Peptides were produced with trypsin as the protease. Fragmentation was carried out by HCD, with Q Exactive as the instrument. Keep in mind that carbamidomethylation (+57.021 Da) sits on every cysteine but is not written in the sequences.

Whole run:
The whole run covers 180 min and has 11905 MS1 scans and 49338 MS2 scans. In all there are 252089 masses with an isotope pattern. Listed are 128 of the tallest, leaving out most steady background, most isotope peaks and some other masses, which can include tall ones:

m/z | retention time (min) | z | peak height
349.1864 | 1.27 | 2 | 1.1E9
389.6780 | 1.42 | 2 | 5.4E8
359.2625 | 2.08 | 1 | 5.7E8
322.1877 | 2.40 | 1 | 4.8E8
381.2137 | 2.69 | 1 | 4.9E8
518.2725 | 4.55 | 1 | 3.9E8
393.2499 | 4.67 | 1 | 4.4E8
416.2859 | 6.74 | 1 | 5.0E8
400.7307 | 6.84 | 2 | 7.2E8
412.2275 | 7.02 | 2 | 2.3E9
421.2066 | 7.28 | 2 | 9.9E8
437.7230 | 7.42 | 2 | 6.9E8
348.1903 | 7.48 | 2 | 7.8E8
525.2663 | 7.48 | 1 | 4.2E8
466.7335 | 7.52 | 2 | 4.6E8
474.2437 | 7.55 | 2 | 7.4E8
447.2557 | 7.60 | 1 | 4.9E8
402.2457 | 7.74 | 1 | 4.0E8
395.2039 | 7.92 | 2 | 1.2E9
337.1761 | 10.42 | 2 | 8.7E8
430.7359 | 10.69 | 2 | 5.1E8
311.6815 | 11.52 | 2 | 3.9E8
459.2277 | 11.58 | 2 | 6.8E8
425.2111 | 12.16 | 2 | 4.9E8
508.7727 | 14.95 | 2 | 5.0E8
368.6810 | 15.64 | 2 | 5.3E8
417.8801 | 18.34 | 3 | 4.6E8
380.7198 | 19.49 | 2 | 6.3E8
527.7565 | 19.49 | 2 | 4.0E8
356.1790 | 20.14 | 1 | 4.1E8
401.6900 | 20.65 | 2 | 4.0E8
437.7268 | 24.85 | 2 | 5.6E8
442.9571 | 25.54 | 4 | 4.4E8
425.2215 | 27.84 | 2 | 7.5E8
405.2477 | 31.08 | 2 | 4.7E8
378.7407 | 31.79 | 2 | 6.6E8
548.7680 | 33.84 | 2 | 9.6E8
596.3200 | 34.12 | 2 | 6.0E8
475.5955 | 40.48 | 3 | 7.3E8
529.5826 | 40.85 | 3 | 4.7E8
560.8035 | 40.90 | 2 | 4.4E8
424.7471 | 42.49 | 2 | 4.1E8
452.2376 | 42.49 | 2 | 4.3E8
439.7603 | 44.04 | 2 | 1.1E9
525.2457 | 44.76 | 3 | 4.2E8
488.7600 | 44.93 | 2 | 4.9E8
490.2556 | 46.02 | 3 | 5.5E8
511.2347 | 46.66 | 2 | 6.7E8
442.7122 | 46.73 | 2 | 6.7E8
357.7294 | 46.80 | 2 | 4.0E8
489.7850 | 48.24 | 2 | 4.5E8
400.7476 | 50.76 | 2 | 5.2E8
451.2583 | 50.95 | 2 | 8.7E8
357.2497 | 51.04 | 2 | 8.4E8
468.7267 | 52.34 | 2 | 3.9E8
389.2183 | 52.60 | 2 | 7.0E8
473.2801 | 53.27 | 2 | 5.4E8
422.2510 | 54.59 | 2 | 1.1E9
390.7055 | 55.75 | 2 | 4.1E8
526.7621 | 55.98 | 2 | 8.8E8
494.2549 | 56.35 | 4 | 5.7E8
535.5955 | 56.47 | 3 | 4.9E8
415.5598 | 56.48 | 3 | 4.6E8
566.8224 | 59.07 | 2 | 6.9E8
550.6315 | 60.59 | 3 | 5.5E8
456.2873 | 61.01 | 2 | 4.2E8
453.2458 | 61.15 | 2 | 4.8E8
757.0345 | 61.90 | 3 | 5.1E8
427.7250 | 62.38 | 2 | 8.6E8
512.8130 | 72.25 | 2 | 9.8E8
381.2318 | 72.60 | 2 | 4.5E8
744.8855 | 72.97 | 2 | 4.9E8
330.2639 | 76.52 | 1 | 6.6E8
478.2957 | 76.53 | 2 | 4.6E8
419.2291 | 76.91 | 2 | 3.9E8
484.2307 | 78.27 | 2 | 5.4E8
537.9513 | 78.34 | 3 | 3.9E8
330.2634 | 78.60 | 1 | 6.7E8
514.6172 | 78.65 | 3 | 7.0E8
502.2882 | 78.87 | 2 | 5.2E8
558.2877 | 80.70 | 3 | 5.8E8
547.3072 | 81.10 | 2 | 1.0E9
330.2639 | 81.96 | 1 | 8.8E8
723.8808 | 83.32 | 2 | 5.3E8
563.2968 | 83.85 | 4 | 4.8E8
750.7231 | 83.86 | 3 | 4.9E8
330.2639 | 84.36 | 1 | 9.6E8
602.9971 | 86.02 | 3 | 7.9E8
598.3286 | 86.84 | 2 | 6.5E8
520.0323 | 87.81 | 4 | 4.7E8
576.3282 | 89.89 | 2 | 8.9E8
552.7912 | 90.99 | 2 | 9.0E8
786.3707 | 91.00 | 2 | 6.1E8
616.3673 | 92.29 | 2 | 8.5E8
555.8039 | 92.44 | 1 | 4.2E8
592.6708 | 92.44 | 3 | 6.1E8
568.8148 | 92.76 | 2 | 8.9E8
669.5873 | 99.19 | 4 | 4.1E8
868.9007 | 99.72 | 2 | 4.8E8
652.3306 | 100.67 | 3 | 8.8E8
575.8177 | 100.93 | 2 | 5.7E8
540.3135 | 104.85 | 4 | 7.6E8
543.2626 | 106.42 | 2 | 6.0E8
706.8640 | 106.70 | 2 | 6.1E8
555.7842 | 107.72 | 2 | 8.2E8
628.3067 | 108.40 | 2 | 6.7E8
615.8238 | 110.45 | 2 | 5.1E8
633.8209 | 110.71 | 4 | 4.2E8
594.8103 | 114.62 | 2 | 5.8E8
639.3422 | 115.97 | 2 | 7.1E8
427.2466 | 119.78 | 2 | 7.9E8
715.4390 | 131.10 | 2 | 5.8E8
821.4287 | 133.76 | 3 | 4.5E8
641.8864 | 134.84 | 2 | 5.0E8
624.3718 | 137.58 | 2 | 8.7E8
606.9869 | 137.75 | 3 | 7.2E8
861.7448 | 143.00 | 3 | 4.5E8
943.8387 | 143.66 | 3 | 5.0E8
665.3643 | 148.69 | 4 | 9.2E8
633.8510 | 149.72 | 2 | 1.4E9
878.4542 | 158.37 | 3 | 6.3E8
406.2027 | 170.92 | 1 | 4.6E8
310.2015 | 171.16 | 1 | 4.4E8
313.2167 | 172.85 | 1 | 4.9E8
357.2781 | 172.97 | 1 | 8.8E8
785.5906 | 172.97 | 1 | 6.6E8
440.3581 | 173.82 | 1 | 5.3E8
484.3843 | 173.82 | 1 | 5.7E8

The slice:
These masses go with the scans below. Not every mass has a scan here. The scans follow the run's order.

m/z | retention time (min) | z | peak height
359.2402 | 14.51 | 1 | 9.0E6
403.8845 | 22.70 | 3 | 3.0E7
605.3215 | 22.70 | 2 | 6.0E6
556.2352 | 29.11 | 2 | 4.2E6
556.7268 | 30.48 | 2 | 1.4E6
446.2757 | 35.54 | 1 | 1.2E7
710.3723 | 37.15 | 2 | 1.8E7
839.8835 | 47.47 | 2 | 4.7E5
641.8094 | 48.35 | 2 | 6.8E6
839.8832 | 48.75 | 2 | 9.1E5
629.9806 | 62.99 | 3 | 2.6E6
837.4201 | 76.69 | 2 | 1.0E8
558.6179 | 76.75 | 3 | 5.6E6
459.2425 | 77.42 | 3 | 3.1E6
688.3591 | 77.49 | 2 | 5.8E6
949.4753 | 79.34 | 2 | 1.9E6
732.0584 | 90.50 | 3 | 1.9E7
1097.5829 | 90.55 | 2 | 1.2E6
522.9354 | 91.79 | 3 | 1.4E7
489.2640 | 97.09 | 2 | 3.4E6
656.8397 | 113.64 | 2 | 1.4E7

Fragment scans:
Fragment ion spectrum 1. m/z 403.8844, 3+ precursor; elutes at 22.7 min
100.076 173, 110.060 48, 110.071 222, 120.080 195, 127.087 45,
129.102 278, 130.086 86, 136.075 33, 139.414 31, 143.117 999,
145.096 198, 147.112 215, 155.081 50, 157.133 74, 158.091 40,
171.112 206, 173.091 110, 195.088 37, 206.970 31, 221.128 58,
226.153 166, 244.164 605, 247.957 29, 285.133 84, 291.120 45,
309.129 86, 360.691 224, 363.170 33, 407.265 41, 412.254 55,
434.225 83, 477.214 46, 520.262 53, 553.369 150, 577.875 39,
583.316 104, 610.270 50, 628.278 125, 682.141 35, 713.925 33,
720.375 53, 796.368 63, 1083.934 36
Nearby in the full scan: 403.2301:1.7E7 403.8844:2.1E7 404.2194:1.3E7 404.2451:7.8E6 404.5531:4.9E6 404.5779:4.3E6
Shortlist:
#1 AVATFHGNPAPK - 99%
Fragment assignments: a2+ 143.117 | y2+ 244.164 | y1-H2O+ 129.102 | y7++ 360.691 | Imm-H 110.071 | y1+ 147.112 | b2+ 171.112 | int AT-CO 145.096 | Imm-F 120.080 | y2-H2O+ 226.153 | int AT 173.091 | y6+ 583.316 | y1-NH3+ 130.086 | int HGN 309.129 | int FH 285.133 | y8++ 434.225 | y4+ 412.254 | y10++ 520.262 | y7+ 720.375 | int AT-H2O 155.081 | int HG 195.088

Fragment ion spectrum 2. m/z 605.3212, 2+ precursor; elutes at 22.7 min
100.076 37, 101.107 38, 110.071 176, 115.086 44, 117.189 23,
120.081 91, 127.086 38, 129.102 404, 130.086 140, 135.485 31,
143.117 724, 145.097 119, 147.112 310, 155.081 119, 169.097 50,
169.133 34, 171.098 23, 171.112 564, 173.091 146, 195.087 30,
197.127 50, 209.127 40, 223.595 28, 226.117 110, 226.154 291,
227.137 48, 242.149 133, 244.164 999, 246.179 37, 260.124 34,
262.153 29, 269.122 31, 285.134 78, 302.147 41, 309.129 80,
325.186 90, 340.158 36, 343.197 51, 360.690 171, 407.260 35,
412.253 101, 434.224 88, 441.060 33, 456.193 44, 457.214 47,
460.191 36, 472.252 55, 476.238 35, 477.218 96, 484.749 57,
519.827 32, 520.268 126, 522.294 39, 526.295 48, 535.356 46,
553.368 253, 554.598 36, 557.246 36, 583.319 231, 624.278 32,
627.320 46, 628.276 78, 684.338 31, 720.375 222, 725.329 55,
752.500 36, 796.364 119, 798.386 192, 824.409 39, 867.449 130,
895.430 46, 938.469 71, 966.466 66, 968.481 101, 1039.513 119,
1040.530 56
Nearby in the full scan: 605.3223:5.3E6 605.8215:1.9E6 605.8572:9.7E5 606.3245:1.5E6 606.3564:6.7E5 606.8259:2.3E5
Same neutral mass as scan 1, in a different charge state and at about the same time. The peaks in common include that scan's y1+, y2+, y4+, y6+, y7+, y7++, y8++ and y10++.
Shortlist:
#1 AVATFHGNPAPK - 99%
Fragment assignments: y2+ 244.164 | a2+ 143.117 | b2+ 171.112 | y1-H2O+ 129.102 | y1+ 147.112 | y2-H2O+ 226.154 | y6+ 583.319 | y7+ 720.375 | b8+ 798.386 | Imm-H 110.071 | y7++ 360.690 | int AT 173.091 | y1-NH3+ 130.086 | b3+ 242.149 | y8+ 867.449 | y10++ 520.268 | int AT-CO 145.097 | int AT-H2O 155.081 | y10+ 1039.513 | y9+ 968.481 | y4+ 412.253 | Imm-F 120.081 | b4-H2O+ 325.186 | y8++ 434.224 | int HGN 309.129 | int FH 285.134 | b10+ 966.466 | y9++ 484.749 | b5-H2O+ 472.252 | b4+ 343.197 | int PA 169.097 | y5+ 526.295 | y2-NH3+ 227.137 | int ATFH 457.214 | b6+ 627.320 | b9+ 895.430 | int FHGN 456.193 | Imm-K 101.107 | int GNPA 340.158 | y9-NH3++ 476.238 | b7+ 684.338 | int GNP 269.122 | int HG 195.087

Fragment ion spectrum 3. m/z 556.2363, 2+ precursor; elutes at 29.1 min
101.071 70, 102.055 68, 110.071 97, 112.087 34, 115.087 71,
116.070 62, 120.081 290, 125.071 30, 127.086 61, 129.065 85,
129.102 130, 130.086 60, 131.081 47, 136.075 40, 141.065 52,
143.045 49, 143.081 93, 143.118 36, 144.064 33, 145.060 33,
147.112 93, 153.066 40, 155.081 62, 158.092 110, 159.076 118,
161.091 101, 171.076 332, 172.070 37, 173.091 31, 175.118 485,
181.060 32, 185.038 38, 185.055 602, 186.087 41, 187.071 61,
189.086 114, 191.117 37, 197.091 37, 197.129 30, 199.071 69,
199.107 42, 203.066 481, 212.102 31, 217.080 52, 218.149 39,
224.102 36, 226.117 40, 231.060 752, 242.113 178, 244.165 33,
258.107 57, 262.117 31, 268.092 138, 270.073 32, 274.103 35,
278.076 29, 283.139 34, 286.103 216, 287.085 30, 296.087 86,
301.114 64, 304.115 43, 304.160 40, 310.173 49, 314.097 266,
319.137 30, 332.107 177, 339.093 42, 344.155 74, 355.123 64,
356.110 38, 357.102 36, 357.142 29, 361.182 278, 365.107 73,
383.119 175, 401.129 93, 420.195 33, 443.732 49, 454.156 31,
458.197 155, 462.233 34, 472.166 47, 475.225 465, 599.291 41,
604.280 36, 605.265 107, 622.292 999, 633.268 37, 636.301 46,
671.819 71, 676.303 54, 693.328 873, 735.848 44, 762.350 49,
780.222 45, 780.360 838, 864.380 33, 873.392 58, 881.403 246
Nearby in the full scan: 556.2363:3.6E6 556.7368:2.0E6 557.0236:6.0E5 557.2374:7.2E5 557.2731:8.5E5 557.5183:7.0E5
Shortlist:
#1 DDTSAFNGER - 99%
Fragment assignments: y5+ 622.292 | y6+ 693.328 | y7+ 780.360 | b2+ 231.060 | y1+ 175.118 | a2+ 203.066 | y4+ 475.225 | int TS-H2O 171.076 | Imm-F 120.081 | y3+ 361.182 | b3-H2O+ 314.097 | y8+ 881.403 | b3+ 332.107 | y4-NH3+ 458.197 | int SA 159.076 | int TS 189.086 | y1-NH3+ 158.092 | y5-NH3+ 605.265 | int TS-CO 161.091 | b4-H2O+ 401.129 | y3-NH3+ 344.155 | int DT-H2O 199.071 | Imm-E 102.055 | int NGE 301.114 | int GE 187.071 | y6-NH3+ 676.303 | int SA-H2O 141.065 | int DT 217.080 | y7-H2O+ 762.350 | int SA-CO 131.081 | b5-H2O+ 472.166 | a3+ 304.115 | y2+ 304.160 | int NG 172.070 | y5-H2O+ 604.280 | Imm-R-NH3 112.087 | y8-NH3+ 864.380 | int FN 262.117 | int FNG 319.137

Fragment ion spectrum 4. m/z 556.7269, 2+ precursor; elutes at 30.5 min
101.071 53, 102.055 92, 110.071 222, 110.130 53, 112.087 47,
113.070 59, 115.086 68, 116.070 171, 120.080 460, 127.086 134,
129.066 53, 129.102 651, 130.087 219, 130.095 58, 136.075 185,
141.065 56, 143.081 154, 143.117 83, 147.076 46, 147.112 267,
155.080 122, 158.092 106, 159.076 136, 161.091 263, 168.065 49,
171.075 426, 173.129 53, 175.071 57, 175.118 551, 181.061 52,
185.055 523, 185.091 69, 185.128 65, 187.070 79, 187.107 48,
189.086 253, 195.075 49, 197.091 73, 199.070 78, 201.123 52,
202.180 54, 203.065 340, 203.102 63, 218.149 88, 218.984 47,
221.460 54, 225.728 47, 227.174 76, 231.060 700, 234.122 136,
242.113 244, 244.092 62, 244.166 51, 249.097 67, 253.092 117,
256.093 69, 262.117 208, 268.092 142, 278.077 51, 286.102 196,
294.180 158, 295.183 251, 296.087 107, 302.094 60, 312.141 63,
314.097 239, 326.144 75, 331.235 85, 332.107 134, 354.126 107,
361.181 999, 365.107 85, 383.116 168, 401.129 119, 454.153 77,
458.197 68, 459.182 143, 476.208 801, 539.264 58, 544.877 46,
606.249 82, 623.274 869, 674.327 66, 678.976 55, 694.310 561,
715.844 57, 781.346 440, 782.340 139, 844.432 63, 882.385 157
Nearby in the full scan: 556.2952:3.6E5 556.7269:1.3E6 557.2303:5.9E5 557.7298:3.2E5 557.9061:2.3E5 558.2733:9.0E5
Against scan 3, this peptide measures about 0.98 Da heavier. Recurring here: that scan's b2+, b3+, y1+ and y3+. Moved by the same mass: scan 3's y4+ to 476.208, y5+ to 623.274, y6+ to 694.310, y7+ to 781.346, y8+ to 882.385.
Shortlist:
#1 DDTSAFN(deam)GER - 99%
Fragment assignments: y3+ 361.181 | y5+ 623.274 | y4+ 476.208 | b2+ 231.060 | y6+ 694.310 | y1+ 175.118 | Imm-F 120.080 | y7+ 781.346 | int TS-H2O 171.075 | a2+ 203.065 | int TS-CO 161.091 | int TS 189.086 | b3-H2O+ 314.097 | y8+ 882.385 | y4-NH3+ 459.182 | int SA 159.076 | b3+ 332.107 | b4-H2O+ 401.129 | y1-NH3+ 158.092 | Imm-E 102.055 | y5-NH3+ 606.249 | int GE 187.070 | y4-H2O+ 458.197 | y5++ 312.141 | int N(deam)GE 302.094 | int SA-H2O 141.065 | Imm-R-NH3 112.087

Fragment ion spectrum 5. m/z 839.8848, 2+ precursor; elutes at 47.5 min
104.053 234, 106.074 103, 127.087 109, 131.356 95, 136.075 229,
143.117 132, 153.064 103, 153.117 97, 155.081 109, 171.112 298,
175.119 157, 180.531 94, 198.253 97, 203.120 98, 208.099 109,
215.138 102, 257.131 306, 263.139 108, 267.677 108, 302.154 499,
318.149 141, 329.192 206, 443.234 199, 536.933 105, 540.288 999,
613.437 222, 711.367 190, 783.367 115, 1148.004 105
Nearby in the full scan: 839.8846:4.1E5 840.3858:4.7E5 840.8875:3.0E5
Shortlist:
#1 VAMVYGQM(ox)NEPPGNR - 60%
#2 VAM(ox)VYGQMNEPPGNR - 30%
These differ only in where the modification sits.
Fragment assignments (top candidate): y5+ 540.288 | b3+ 302.154 | b2+ 171.112 | Imm-M 104.053 | Imm-Y 136.075 | y4+ 443.234 | y1+ 175.119 | a2+ 143.117 | y7+ 783.367 | int PG-CO 127.087 | int PG 155.081 | int VY 263.139

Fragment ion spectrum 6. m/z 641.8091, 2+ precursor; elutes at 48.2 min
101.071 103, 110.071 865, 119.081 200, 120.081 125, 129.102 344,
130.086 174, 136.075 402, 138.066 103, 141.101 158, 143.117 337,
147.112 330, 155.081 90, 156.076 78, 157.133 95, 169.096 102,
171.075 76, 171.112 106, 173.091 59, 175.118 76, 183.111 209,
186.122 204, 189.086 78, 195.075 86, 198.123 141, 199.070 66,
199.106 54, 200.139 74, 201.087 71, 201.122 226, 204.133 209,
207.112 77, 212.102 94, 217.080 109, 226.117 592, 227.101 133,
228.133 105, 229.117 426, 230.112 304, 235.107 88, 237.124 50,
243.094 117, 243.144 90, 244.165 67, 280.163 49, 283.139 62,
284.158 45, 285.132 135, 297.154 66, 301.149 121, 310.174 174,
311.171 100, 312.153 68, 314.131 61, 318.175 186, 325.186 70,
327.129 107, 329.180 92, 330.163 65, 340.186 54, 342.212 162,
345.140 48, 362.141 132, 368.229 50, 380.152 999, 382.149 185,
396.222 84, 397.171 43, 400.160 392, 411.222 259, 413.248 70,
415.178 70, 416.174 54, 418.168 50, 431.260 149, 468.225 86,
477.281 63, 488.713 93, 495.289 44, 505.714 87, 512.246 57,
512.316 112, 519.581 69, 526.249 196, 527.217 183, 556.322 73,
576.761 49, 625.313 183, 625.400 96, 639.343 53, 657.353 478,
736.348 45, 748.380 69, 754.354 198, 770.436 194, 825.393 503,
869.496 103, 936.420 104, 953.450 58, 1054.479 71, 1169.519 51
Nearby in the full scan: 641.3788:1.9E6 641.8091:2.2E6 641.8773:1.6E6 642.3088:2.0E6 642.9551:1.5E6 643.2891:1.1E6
Shortlist:
#1 LDTQAEVDTYK - 99%
Fragment assignments: y7+ 825.393 | b2+ 229.117 | Imm-Y 136.075 | y1-H2O+ 129.102 | y1+ 147.112 | y3+ 411.222 | a2+ 201.122 | y6+ 754.354 | y4+ 526.249 | y5+ 625.313 | y2+ 310.174 | y1-NH3+ 130.086 | int TQA 301.149 | int DTQ-H2O 327.129 | y8-NH3+ 936.420 | Imm-Q 101.071 | y8-H2O++ 468.225 | int AEVD 415.178 | b3-H2O+ 312.153 | b3+ 330.163 | int TQA-H2O 283.139 | y8+ 953.450 | int DTQA 416.174 | y10+ 1169.519 | int DTQ 345.140 | y6-H2O+ 736.348

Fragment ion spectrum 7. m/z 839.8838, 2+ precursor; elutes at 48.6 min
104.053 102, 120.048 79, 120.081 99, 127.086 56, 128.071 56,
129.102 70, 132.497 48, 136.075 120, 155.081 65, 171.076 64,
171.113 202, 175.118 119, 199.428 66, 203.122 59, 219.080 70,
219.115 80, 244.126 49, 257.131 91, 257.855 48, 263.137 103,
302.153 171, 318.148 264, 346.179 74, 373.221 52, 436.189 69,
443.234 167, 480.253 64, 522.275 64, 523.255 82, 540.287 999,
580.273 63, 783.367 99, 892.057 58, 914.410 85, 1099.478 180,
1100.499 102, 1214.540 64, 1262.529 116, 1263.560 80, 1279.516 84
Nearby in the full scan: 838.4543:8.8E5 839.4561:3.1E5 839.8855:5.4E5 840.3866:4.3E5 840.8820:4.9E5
Shortlist:
#1 VAM(ox)VYGQMNEPPGNR - 99%
Fragment assignments: y5+ 540.287 | b3+ 318.148 | b2+ 171.113 | y10+ 1099.478 | y4+ 443.234 | Imm-Y 136.075 | y1+ 175.118 | y11+ 1262.529 | int VY 263.137 | Imm-M 104.053 | y7+ 783.367 | y8+ 914.410 | y5-NH3+ 523.255 | y3+ 346.179 | int AM(ox) 219.080 | int PG 155.081 | b5+ 580.273 | int PG-CO 127.086

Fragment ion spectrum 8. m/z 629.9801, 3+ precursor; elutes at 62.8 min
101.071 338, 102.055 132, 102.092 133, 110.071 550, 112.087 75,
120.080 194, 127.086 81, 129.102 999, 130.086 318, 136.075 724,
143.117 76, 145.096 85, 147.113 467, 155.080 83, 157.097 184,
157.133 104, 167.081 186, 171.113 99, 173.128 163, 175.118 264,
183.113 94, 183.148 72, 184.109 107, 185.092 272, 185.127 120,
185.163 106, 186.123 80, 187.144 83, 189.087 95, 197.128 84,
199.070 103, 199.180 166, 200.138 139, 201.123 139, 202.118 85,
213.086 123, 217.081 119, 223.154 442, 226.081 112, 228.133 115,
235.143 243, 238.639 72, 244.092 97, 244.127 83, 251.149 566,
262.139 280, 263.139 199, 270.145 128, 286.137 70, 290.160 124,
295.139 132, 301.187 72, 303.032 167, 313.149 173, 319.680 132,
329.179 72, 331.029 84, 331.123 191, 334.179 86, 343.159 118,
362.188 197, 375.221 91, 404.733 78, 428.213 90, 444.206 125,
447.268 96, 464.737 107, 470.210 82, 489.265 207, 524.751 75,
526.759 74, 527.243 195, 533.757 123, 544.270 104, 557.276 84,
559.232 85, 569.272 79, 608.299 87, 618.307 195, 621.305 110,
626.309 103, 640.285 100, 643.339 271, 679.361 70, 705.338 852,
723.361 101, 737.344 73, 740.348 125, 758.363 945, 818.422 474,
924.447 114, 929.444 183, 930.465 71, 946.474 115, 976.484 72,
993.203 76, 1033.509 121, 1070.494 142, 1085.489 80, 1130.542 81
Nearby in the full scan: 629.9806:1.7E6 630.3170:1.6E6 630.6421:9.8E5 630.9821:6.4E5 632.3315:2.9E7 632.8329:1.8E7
Shortlist:
#1 KATENVDPSQLSENLDK - 99%
Fragment assignments: y1-H2O+ 129.102 | b7+ 758.363 | y6+ 705.338 | y7+ 818.422 | y1+ 147.113 | Imm-Q 101.071 | y1-NH3+ 130.086 | y2+ 262.139 | b6+ 643.339 | y4+ 489.265 | y5+ 618.307 | b5-NH3+ 527.243 | int SEN 331.123 | y8-NH3+ 929.444 | int PSQ 313.149 | b10+ 1070.494 | b2+ 200.138 | int PSQ-H2O 295.139 | Imm-E 102.055 | int TENV 444.206 | b7-H2O+ 740.348 | y9+ 1033.509 | int ENV 343.159 | y8+ 946.474 | b9-H2O+ 924.447 | y8-H2O++ 464.737 | b5+ 544.270 | b6-NH3+ 626.309 | b2-NH3+ 183.113 | y3+ 375.221 | b8++ 428.213 | y10-NH3++ 557.276 | y2-H2O+ 244.127 | b3+ 301.187 | int SQL 329.179

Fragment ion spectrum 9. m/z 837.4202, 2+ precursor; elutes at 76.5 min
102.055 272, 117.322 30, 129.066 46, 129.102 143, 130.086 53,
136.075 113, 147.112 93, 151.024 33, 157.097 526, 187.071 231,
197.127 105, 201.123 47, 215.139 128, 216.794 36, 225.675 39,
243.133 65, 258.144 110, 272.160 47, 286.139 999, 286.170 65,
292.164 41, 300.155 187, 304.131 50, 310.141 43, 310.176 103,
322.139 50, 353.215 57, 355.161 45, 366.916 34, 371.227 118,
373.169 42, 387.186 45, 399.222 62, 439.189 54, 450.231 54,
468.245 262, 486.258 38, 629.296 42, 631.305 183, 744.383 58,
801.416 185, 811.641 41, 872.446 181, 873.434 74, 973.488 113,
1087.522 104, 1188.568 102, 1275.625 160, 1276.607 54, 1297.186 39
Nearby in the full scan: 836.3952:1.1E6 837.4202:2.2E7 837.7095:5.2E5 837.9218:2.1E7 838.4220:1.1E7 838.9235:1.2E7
Shortlist:
#1 VGEISTNTAGLYGTYK - 99%
Fragment assignments: b3+ 286.139 | b2+ 157.097 | Imm-E 102.055 | y4+ 468.245 | int GE 187.071 | int GEI 300.155 | y7+ 801.416 | y5+ 631.305 | y8+ 872.446 | y12+ 1275.625 | a2+ 129.102 | int EI-CO 215.139 | a4+ 371.227 | y9+ 973.488 | Imm-Y 136.075 | a3+ 258.144 | y10+ 1087.522 | y2+ 310.176 | y11+ 1188.568 | y1+ 147.112 | b9+ 873.434 | int EI 243.133 | b4+ 399.222 | y6+ 744.383 | y4-H2O+ 450.231 | y1-NH3+ 130.086 | int YGT 322.139 | int IS 201.123 | int AG 129.066 | int GEIS 387.186 | y2-H2O+ 292.164 | b5+ 486.258

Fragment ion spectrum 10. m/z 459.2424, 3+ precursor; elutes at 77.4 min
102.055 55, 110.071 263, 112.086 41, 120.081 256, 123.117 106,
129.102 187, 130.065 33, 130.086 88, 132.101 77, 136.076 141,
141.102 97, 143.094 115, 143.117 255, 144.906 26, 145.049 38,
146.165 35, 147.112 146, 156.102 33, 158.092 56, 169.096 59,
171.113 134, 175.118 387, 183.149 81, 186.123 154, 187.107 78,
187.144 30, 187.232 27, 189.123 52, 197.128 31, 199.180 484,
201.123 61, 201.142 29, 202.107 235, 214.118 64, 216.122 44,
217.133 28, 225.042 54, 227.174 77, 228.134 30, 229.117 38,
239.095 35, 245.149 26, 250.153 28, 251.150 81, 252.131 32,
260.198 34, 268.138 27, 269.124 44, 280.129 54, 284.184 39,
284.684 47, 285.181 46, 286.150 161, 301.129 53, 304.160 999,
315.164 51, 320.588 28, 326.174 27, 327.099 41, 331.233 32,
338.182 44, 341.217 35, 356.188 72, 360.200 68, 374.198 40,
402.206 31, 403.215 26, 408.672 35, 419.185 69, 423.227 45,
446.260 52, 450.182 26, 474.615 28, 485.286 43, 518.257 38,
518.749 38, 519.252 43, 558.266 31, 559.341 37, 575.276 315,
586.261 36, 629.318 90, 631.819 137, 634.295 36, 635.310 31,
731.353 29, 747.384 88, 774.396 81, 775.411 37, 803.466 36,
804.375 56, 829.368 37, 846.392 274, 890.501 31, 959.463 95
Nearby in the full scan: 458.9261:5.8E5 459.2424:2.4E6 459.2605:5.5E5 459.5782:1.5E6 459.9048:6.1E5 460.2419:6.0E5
Shortlist:
#1 IINVVGEPIDER with a sodium ion in place of a proton (+21.982 Da); the site is not settled - 90%
Fragment assignments: y2+ 304.160 | a2+ 199.180 | y1+ 175.118 | y10++ 575.276 | y2-H2O+ 286.150 | y11++ 631.819 | y5+ 629.318 | b2+ 227.174 | y3+ 419.185 | y1-NH3+ 158.092 | Imm-E 102.055 | y5++ 315.164 | Imm-R-NH3 112.086 | y9++ 518.257 | b3+ 341.217

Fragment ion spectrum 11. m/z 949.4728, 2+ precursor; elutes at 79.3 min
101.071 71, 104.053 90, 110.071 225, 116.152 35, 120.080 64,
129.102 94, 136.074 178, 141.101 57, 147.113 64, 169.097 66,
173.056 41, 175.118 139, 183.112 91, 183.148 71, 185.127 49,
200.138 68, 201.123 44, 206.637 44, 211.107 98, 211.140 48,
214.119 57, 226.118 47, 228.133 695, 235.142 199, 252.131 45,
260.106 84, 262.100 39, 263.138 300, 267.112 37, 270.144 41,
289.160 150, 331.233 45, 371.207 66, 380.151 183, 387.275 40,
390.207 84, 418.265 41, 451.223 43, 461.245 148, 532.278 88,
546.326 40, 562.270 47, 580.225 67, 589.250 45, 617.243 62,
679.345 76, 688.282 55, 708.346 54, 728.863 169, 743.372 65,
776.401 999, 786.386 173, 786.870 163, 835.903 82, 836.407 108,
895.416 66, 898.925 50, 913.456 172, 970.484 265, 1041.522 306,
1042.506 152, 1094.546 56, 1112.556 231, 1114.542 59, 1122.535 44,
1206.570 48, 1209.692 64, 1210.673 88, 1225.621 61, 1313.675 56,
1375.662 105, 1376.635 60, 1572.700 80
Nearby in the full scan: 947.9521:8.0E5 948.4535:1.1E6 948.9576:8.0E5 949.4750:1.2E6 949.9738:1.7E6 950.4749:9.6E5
Shortlist:
#1 LNVN(deam)GSSLAAGHPFAATGGR - 98%
Fragment assignments: y8+ 776.401 | b2+ 228.133 | y11+ 1041.522 | y10+ 970.484 | y12+ 1112.556 | Imm-H 110.071 | b8+ 786.386 | y9+ 913.456 | y16++ 728.863 | y3+ 289.160 | y5+ 461.245 | y1+ 175.118 | y18++ isotope 836.407 | b2-NH3+ 211.107 | int SL-H2O 183.112 | y6+ 532.278 | y4+ 390.207 | y18++ 835.903 | y7+ 679.345 | a2+ 200.138 | Imm-F 120.080 | y13+ 1225.621 | int NV 214.119 | y12-H2O+ 1094.546 | int LA 185.127 | int SL 201.123 | b12+ 1122.535 | int N(deam)G 173.056

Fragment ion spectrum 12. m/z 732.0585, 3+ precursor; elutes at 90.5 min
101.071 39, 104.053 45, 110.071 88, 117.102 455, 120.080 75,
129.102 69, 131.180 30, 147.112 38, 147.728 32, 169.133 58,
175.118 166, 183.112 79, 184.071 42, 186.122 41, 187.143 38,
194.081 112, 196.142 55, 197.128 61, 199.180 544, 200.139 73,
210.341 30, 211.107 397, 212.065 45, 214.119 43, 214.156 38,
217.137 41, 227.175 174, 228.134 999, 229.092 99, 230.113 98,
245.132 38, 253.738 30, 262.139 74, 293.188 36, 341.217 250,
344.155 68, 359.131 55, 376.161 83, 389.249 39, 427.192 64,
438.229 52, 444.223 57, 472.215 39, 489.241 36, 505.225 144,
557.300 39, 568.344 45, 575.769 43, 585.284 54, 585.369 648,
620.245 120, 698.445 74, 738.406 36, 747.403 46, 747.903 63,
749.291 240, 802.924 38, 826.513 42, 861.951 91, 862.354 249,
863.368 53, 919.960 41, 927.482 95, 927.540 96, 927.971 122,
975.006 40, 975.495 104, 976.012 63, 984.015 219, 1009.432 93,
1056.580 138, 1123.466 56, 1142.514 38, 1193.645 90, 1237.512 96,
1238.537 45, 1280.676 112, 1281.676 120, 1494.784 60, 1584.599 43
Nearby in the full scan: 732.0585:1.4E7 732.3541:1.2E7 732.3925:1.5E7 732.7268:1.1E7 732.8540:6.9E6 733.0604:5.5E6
Shortlist:
#1 VQLMTQNVSHETQIPVTLR - 99%
Fragment assignments: b2+ 228.134 | y5+ 585.369 | b2-NH3+ 211.107 | b3+ 341.217 | y17++ 984.015 | y1+ 175.118 | y11+ isotope 1281.676 | y11+ 1280.676 | y17-NH3++ 975.495 | int TQ 230.113 | y16++ 927.482 | y15++ 861.951 | y10+ 1193.645 | Imm-H 110.071 | y6+ 698.445 | a2+ 200.139 | int TQN 344.155 | y13++ isotope 747.903 | int PV 197.128 | int PV-CO 169.133 | y13++ 747.403 | y5-NH3+ 568.344 | Imm-M 104.053 | int NV 214.119 | y7+ 826.513 | y3-H2O++ 186.122 | int LM-CO 217.137 | y17-H2O++ 975.006 | Imm-Q 101.071 | y3+ 389.249 | int LM 245.132 | y14-NH3++ 802.924 | y13-H2O++ 738.406 | y5++ 293.188

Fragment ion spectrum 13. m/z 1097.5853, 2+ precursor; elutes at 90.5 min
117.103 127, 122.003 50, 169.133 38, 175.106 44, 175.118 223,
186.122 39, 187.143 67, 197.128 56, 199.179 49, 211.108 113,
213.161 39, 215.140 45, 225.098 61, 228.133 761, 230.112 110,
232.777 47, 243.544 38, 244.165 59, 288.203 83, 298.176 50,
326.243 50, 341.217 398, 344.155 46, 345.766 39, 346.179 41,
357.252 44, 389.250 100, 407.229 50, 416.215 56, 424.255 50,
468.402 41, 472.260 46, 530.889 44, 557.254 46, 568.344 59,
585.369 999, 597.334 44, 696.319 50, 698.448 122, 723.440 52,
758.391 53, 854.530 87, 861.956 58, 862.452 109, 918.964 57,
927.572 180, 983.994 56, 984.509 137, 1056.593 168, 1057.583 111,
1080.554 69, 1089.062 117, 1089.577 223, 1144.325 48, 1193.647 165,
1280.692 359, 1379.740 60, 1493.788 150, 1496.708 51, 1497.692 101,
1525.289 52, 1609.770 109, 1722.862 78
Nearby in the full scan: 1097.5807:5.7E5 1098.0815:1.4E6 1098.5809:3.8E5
Same neutral mass as scan 12, at another charge and at about the same time. The peaks in common include that scan's b3+, y1+, y3+, y5+, y6+, y10+, y11+ and y15++.
Shortlist:
#1 VQLMTQNVSHETQIPVTLR - 99%
Fragment assignments: y5+ 585.369 | b2+ 228.133 | b3+ 341.217 | y11+ 1280.692 | y1+ 175.118 | y8+ 927.572 | y9+ 1056.593 | y10+ 1193.647 | y13+ 1493.788 | y6+ 698.448 | prec-NH3++ 1089.062 | b2-NH3+ 211.108 | int TQ 230.112 | b14+ 1609.770 | y15++ isotope 862.452 | y3+ 389.250 | y2+ 288.203 | int TL-CO 187.143 | int SH 225.098 | y12+ 1379.740 | y5-NH3+ 568.344 | y15++ 861.956 | y16-NH3++ 918.964 | int PV 197.128 | b13+ 1496.708 | int PVT 298.176 | int TQN 344.155 | b4+ 472.260 | int TL 215.140 | y10++ 597.334 | int LMT 346.179 | int PV-CO 169.133

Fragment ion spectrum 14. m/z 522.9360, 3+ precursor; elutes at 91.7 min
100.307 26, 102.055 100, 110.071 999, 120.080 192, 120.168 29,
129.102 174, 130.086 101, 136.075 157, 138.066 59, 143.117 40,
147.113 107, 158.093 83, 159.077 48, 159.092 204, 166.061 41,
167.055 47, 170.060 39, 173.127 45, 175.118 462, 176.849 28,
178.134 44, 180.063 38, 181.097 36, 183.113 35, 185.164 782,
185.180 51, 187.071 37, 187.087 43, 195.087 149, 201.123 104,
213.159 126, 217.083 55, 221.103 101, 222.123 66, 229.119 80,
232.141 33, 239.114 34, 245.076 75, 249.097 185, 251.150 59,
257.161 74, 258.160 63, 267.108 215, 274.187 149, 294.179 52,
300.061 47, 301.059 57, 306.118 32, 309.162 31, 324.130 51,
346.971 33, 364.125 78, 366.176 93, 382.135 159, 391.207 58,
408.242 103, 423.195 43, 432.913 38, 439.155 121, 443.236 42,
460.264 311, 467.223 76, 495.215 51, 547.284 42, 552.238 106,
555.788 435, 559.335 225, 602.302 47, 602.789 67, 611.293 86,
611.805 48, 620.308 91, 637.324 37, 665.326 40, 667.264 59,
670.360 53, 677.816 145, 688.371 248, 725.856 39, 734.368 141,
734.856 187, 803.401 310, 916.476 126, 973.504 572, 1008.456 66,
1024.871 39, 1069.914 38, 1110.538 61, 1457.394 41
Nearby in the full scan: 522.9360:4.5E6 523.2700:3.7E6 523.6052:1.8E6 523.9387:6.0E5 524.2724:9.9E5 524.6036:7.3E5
Shortlist:
#1 VLDEHGIDEVWVR - 99%
Fragment assignments: Imm-H 110.071 | a2+ 185.164 | y8+ 973.504 | y1+ 175.118 | y9++ 555.788 | y3+ 460.264 | y6+ 803.401 | y5+ 688.371 | y4+ 559.335 | int EH 267.108 | Imm-W 159.092 | int EH-H2O 249.097 | int DEH 382.135 | y2+ 274.187 | int HG 195.087 | y11++ 677.816 | y12++ 734.368 | y7+ 916.476 | b2+ 213.159 | int DEHG 439.155 | int LD-CO 201.123 | Imm-E 102.055 | y10++ 620.308 | y10-H2O++ 611.293 | y1-NH3+ 158.093 | int LD 229.119 | int DEH-H2O 364.125 | int DE 245.076 | y2-NH3+ 257.161 | y3-NH3++ 222.123 | b9+ 1008.456 | int DE-CO 217.083 | y5-H2O+ 670.360 | int LDEH 495.215 | int EHG 324.130 | int HGID 423.195 | y3-NH3+ 443.236 | y12-NH3++ 725.856 | int EH-CO 239.114 | int EHG-H2O 306.118

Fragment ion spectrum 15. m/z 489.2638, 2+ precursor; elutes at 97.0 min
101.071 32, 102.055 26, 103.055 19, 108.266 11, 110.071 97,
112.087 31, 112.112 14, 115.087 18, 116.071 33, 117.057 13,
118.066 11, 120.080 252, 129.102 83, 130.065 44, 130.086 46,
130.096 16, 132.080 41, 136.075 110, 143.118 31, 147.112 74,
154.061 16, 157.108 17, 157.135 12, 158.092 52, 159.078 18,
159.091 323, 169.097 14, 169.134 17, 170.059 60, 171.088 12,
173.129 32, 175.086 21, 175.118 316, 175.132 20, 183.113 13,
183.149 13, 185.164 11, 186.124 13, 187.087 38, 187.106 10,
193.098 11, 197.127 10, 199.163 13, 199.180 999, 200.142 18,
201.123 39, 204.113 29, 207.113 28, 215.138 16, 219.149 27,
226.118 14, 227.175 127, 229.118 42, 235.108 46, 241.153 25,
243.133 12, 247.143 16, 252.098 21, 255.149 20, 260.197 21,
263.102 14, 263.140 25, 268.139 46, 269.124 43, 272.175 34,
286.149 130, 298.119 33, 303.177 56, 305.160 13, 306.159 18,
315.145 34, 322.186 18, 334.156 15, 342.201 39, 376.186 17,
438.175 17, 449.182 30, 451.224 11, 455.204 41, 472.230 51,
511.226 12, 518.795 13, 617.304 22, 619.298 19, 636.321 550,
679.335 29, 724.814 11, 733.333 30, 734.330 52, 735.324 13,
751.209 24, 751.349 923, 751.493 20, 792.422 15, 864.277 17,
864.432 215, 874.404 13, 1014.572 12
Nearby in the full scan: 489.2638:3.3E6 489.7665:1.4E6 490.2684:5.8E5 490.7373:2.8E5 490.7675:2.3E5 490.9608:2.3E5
Shortlist:
#1 IIDFWQR - 70%
Fragment assignments: a2+ 199.180 | y5+ 751.349 | y4+ 636.321 | Imm-W 159.091 | y1+ 175.118 | Imm-F 120.080 | y6+ 864.432 | y2-NH3+ 286.149 | b2+ 227.175 | y2+ 303.177 | y1-NH3+ 158.092 | y3-NH3+ 472.230 | int DF-CO 235.108 | int ID 229.118 | b3+ 342.201 | int ID-CO 201.123 | int WQ 315.145 | Imm-Q 101.071 | Imm-R-NH3 112.087 | y5-H2O+ 733.333 | int DFW 449.182 | y4-NH3+ 619.298 | int FW-CO 306.159 | int IDF 376.186 | y1-H2O+ 157.108 | int FW 334.156 | int DF 263.102

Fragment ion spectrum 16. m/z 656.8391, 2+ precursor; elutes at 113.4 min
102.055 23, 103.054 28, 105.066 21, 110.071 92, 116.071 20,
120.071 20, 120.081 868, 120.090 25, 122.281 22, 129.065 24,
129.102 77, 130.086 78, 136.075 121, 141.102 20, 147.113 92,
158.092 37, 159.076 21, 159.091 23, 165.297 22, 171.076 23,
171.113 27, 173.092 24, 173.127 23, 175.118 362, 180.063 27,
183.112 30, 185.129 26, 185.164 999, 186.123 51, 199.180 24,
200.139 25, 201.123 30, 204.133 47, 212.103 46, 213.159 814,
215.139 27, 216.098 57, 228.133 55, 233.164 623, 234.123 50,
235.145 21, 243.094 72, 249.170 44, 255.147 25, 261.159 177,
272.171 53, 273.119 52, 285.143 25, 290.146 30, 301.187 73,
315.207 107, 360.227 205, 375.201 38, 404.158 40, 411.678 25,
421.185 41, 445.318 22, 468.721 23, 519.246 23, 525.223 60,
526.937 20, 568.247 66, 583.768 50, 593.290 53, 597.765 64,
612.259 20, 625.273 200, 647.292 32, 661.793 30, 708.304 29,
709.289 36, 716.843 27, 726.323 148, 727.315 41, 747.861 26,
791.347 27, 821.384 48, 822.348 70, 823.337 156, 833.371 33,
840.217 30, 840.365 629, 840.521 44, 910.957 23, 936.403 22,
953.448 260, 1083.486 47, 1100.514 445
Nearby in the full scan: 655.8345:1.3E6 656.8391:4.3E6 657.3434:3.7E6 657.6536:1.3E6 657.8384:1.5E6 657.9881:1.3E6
Shortlist:
#1 VIFINTGFMDR - 99%
Fragment assignments: a2+ 185.164 | Imm-F 120.081 | b2+ 213.159 | y7+ 840.365 | int IF-CO 233.164 | y9+ 1100.514 | y1+ 175.118 | y8+ 953.448 | b3+ 360.227 | y5+ 625.273 | int IF 261.159 | y7-NH3+ 823.337 | y6+ 726.323 | y7-H2O+ 822.348 | int NT 216.098 | int IN 228.133 | y2-NH3+ 273.119 | y9-NH3+ 1083.486 | y3+ 421.185 | y3-NH3+ 404.158 | int FIN 375.201 | y1-NH3+ 158.092 | y6-NH3+ 709.289 | y2+ 290.146 | int IN-CO 200.139 | y7-H2O++ 411.678 | int TG 159.076

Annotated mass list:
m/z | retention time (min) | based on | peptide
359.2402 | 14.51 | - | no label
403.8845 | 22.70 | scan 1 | AVATFHGNPAPK
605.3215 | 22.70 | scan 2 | AVATFHGNPAPK
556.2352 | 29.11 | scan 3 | DDTSAFNGER
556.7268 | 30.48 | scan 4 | DDTSAFN(deam)GER
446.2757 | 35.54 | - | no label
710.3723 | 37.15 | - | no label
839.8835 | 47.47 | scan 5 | VAMVYGQM(ox)NEPPGNR (site uncertain)
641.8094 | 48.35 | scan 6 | LDTQAEVDTYK
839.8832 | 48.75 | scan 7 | VAM(ox)VYGQMNEPPGNR
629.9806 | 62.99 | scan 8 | KATENVDPSQLSENLDK
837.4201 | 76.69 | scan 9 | VGEISTNTAGLYGTYK
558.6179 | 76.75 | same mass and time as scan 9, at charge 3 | VGEISTNTAGLYGTYK
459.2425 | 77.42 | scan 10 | IINVVGEPIDER + a sodium ion in place of a proton (+21.982 Da) (site open)
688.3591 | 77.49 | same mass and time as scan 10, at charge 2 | IINVVGEPIDER, carrying a sodium ion in place of a proton (+21.982 Da) at an undetermined site
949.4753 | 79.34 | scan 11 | LNVN(deam)GSSLAAGHPFAATGGR
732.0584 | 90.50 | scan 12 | VQLMTQNVSHETQIPVTLR
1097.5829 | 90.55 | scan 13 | VQLMTQNVSHETQIPVTLR
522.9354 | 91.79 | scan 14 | VLDEHGIDEVWVR
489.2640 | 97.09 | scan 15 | IIDFWQR (uncertain)
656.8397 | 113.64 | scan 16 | VIFINTGFMDR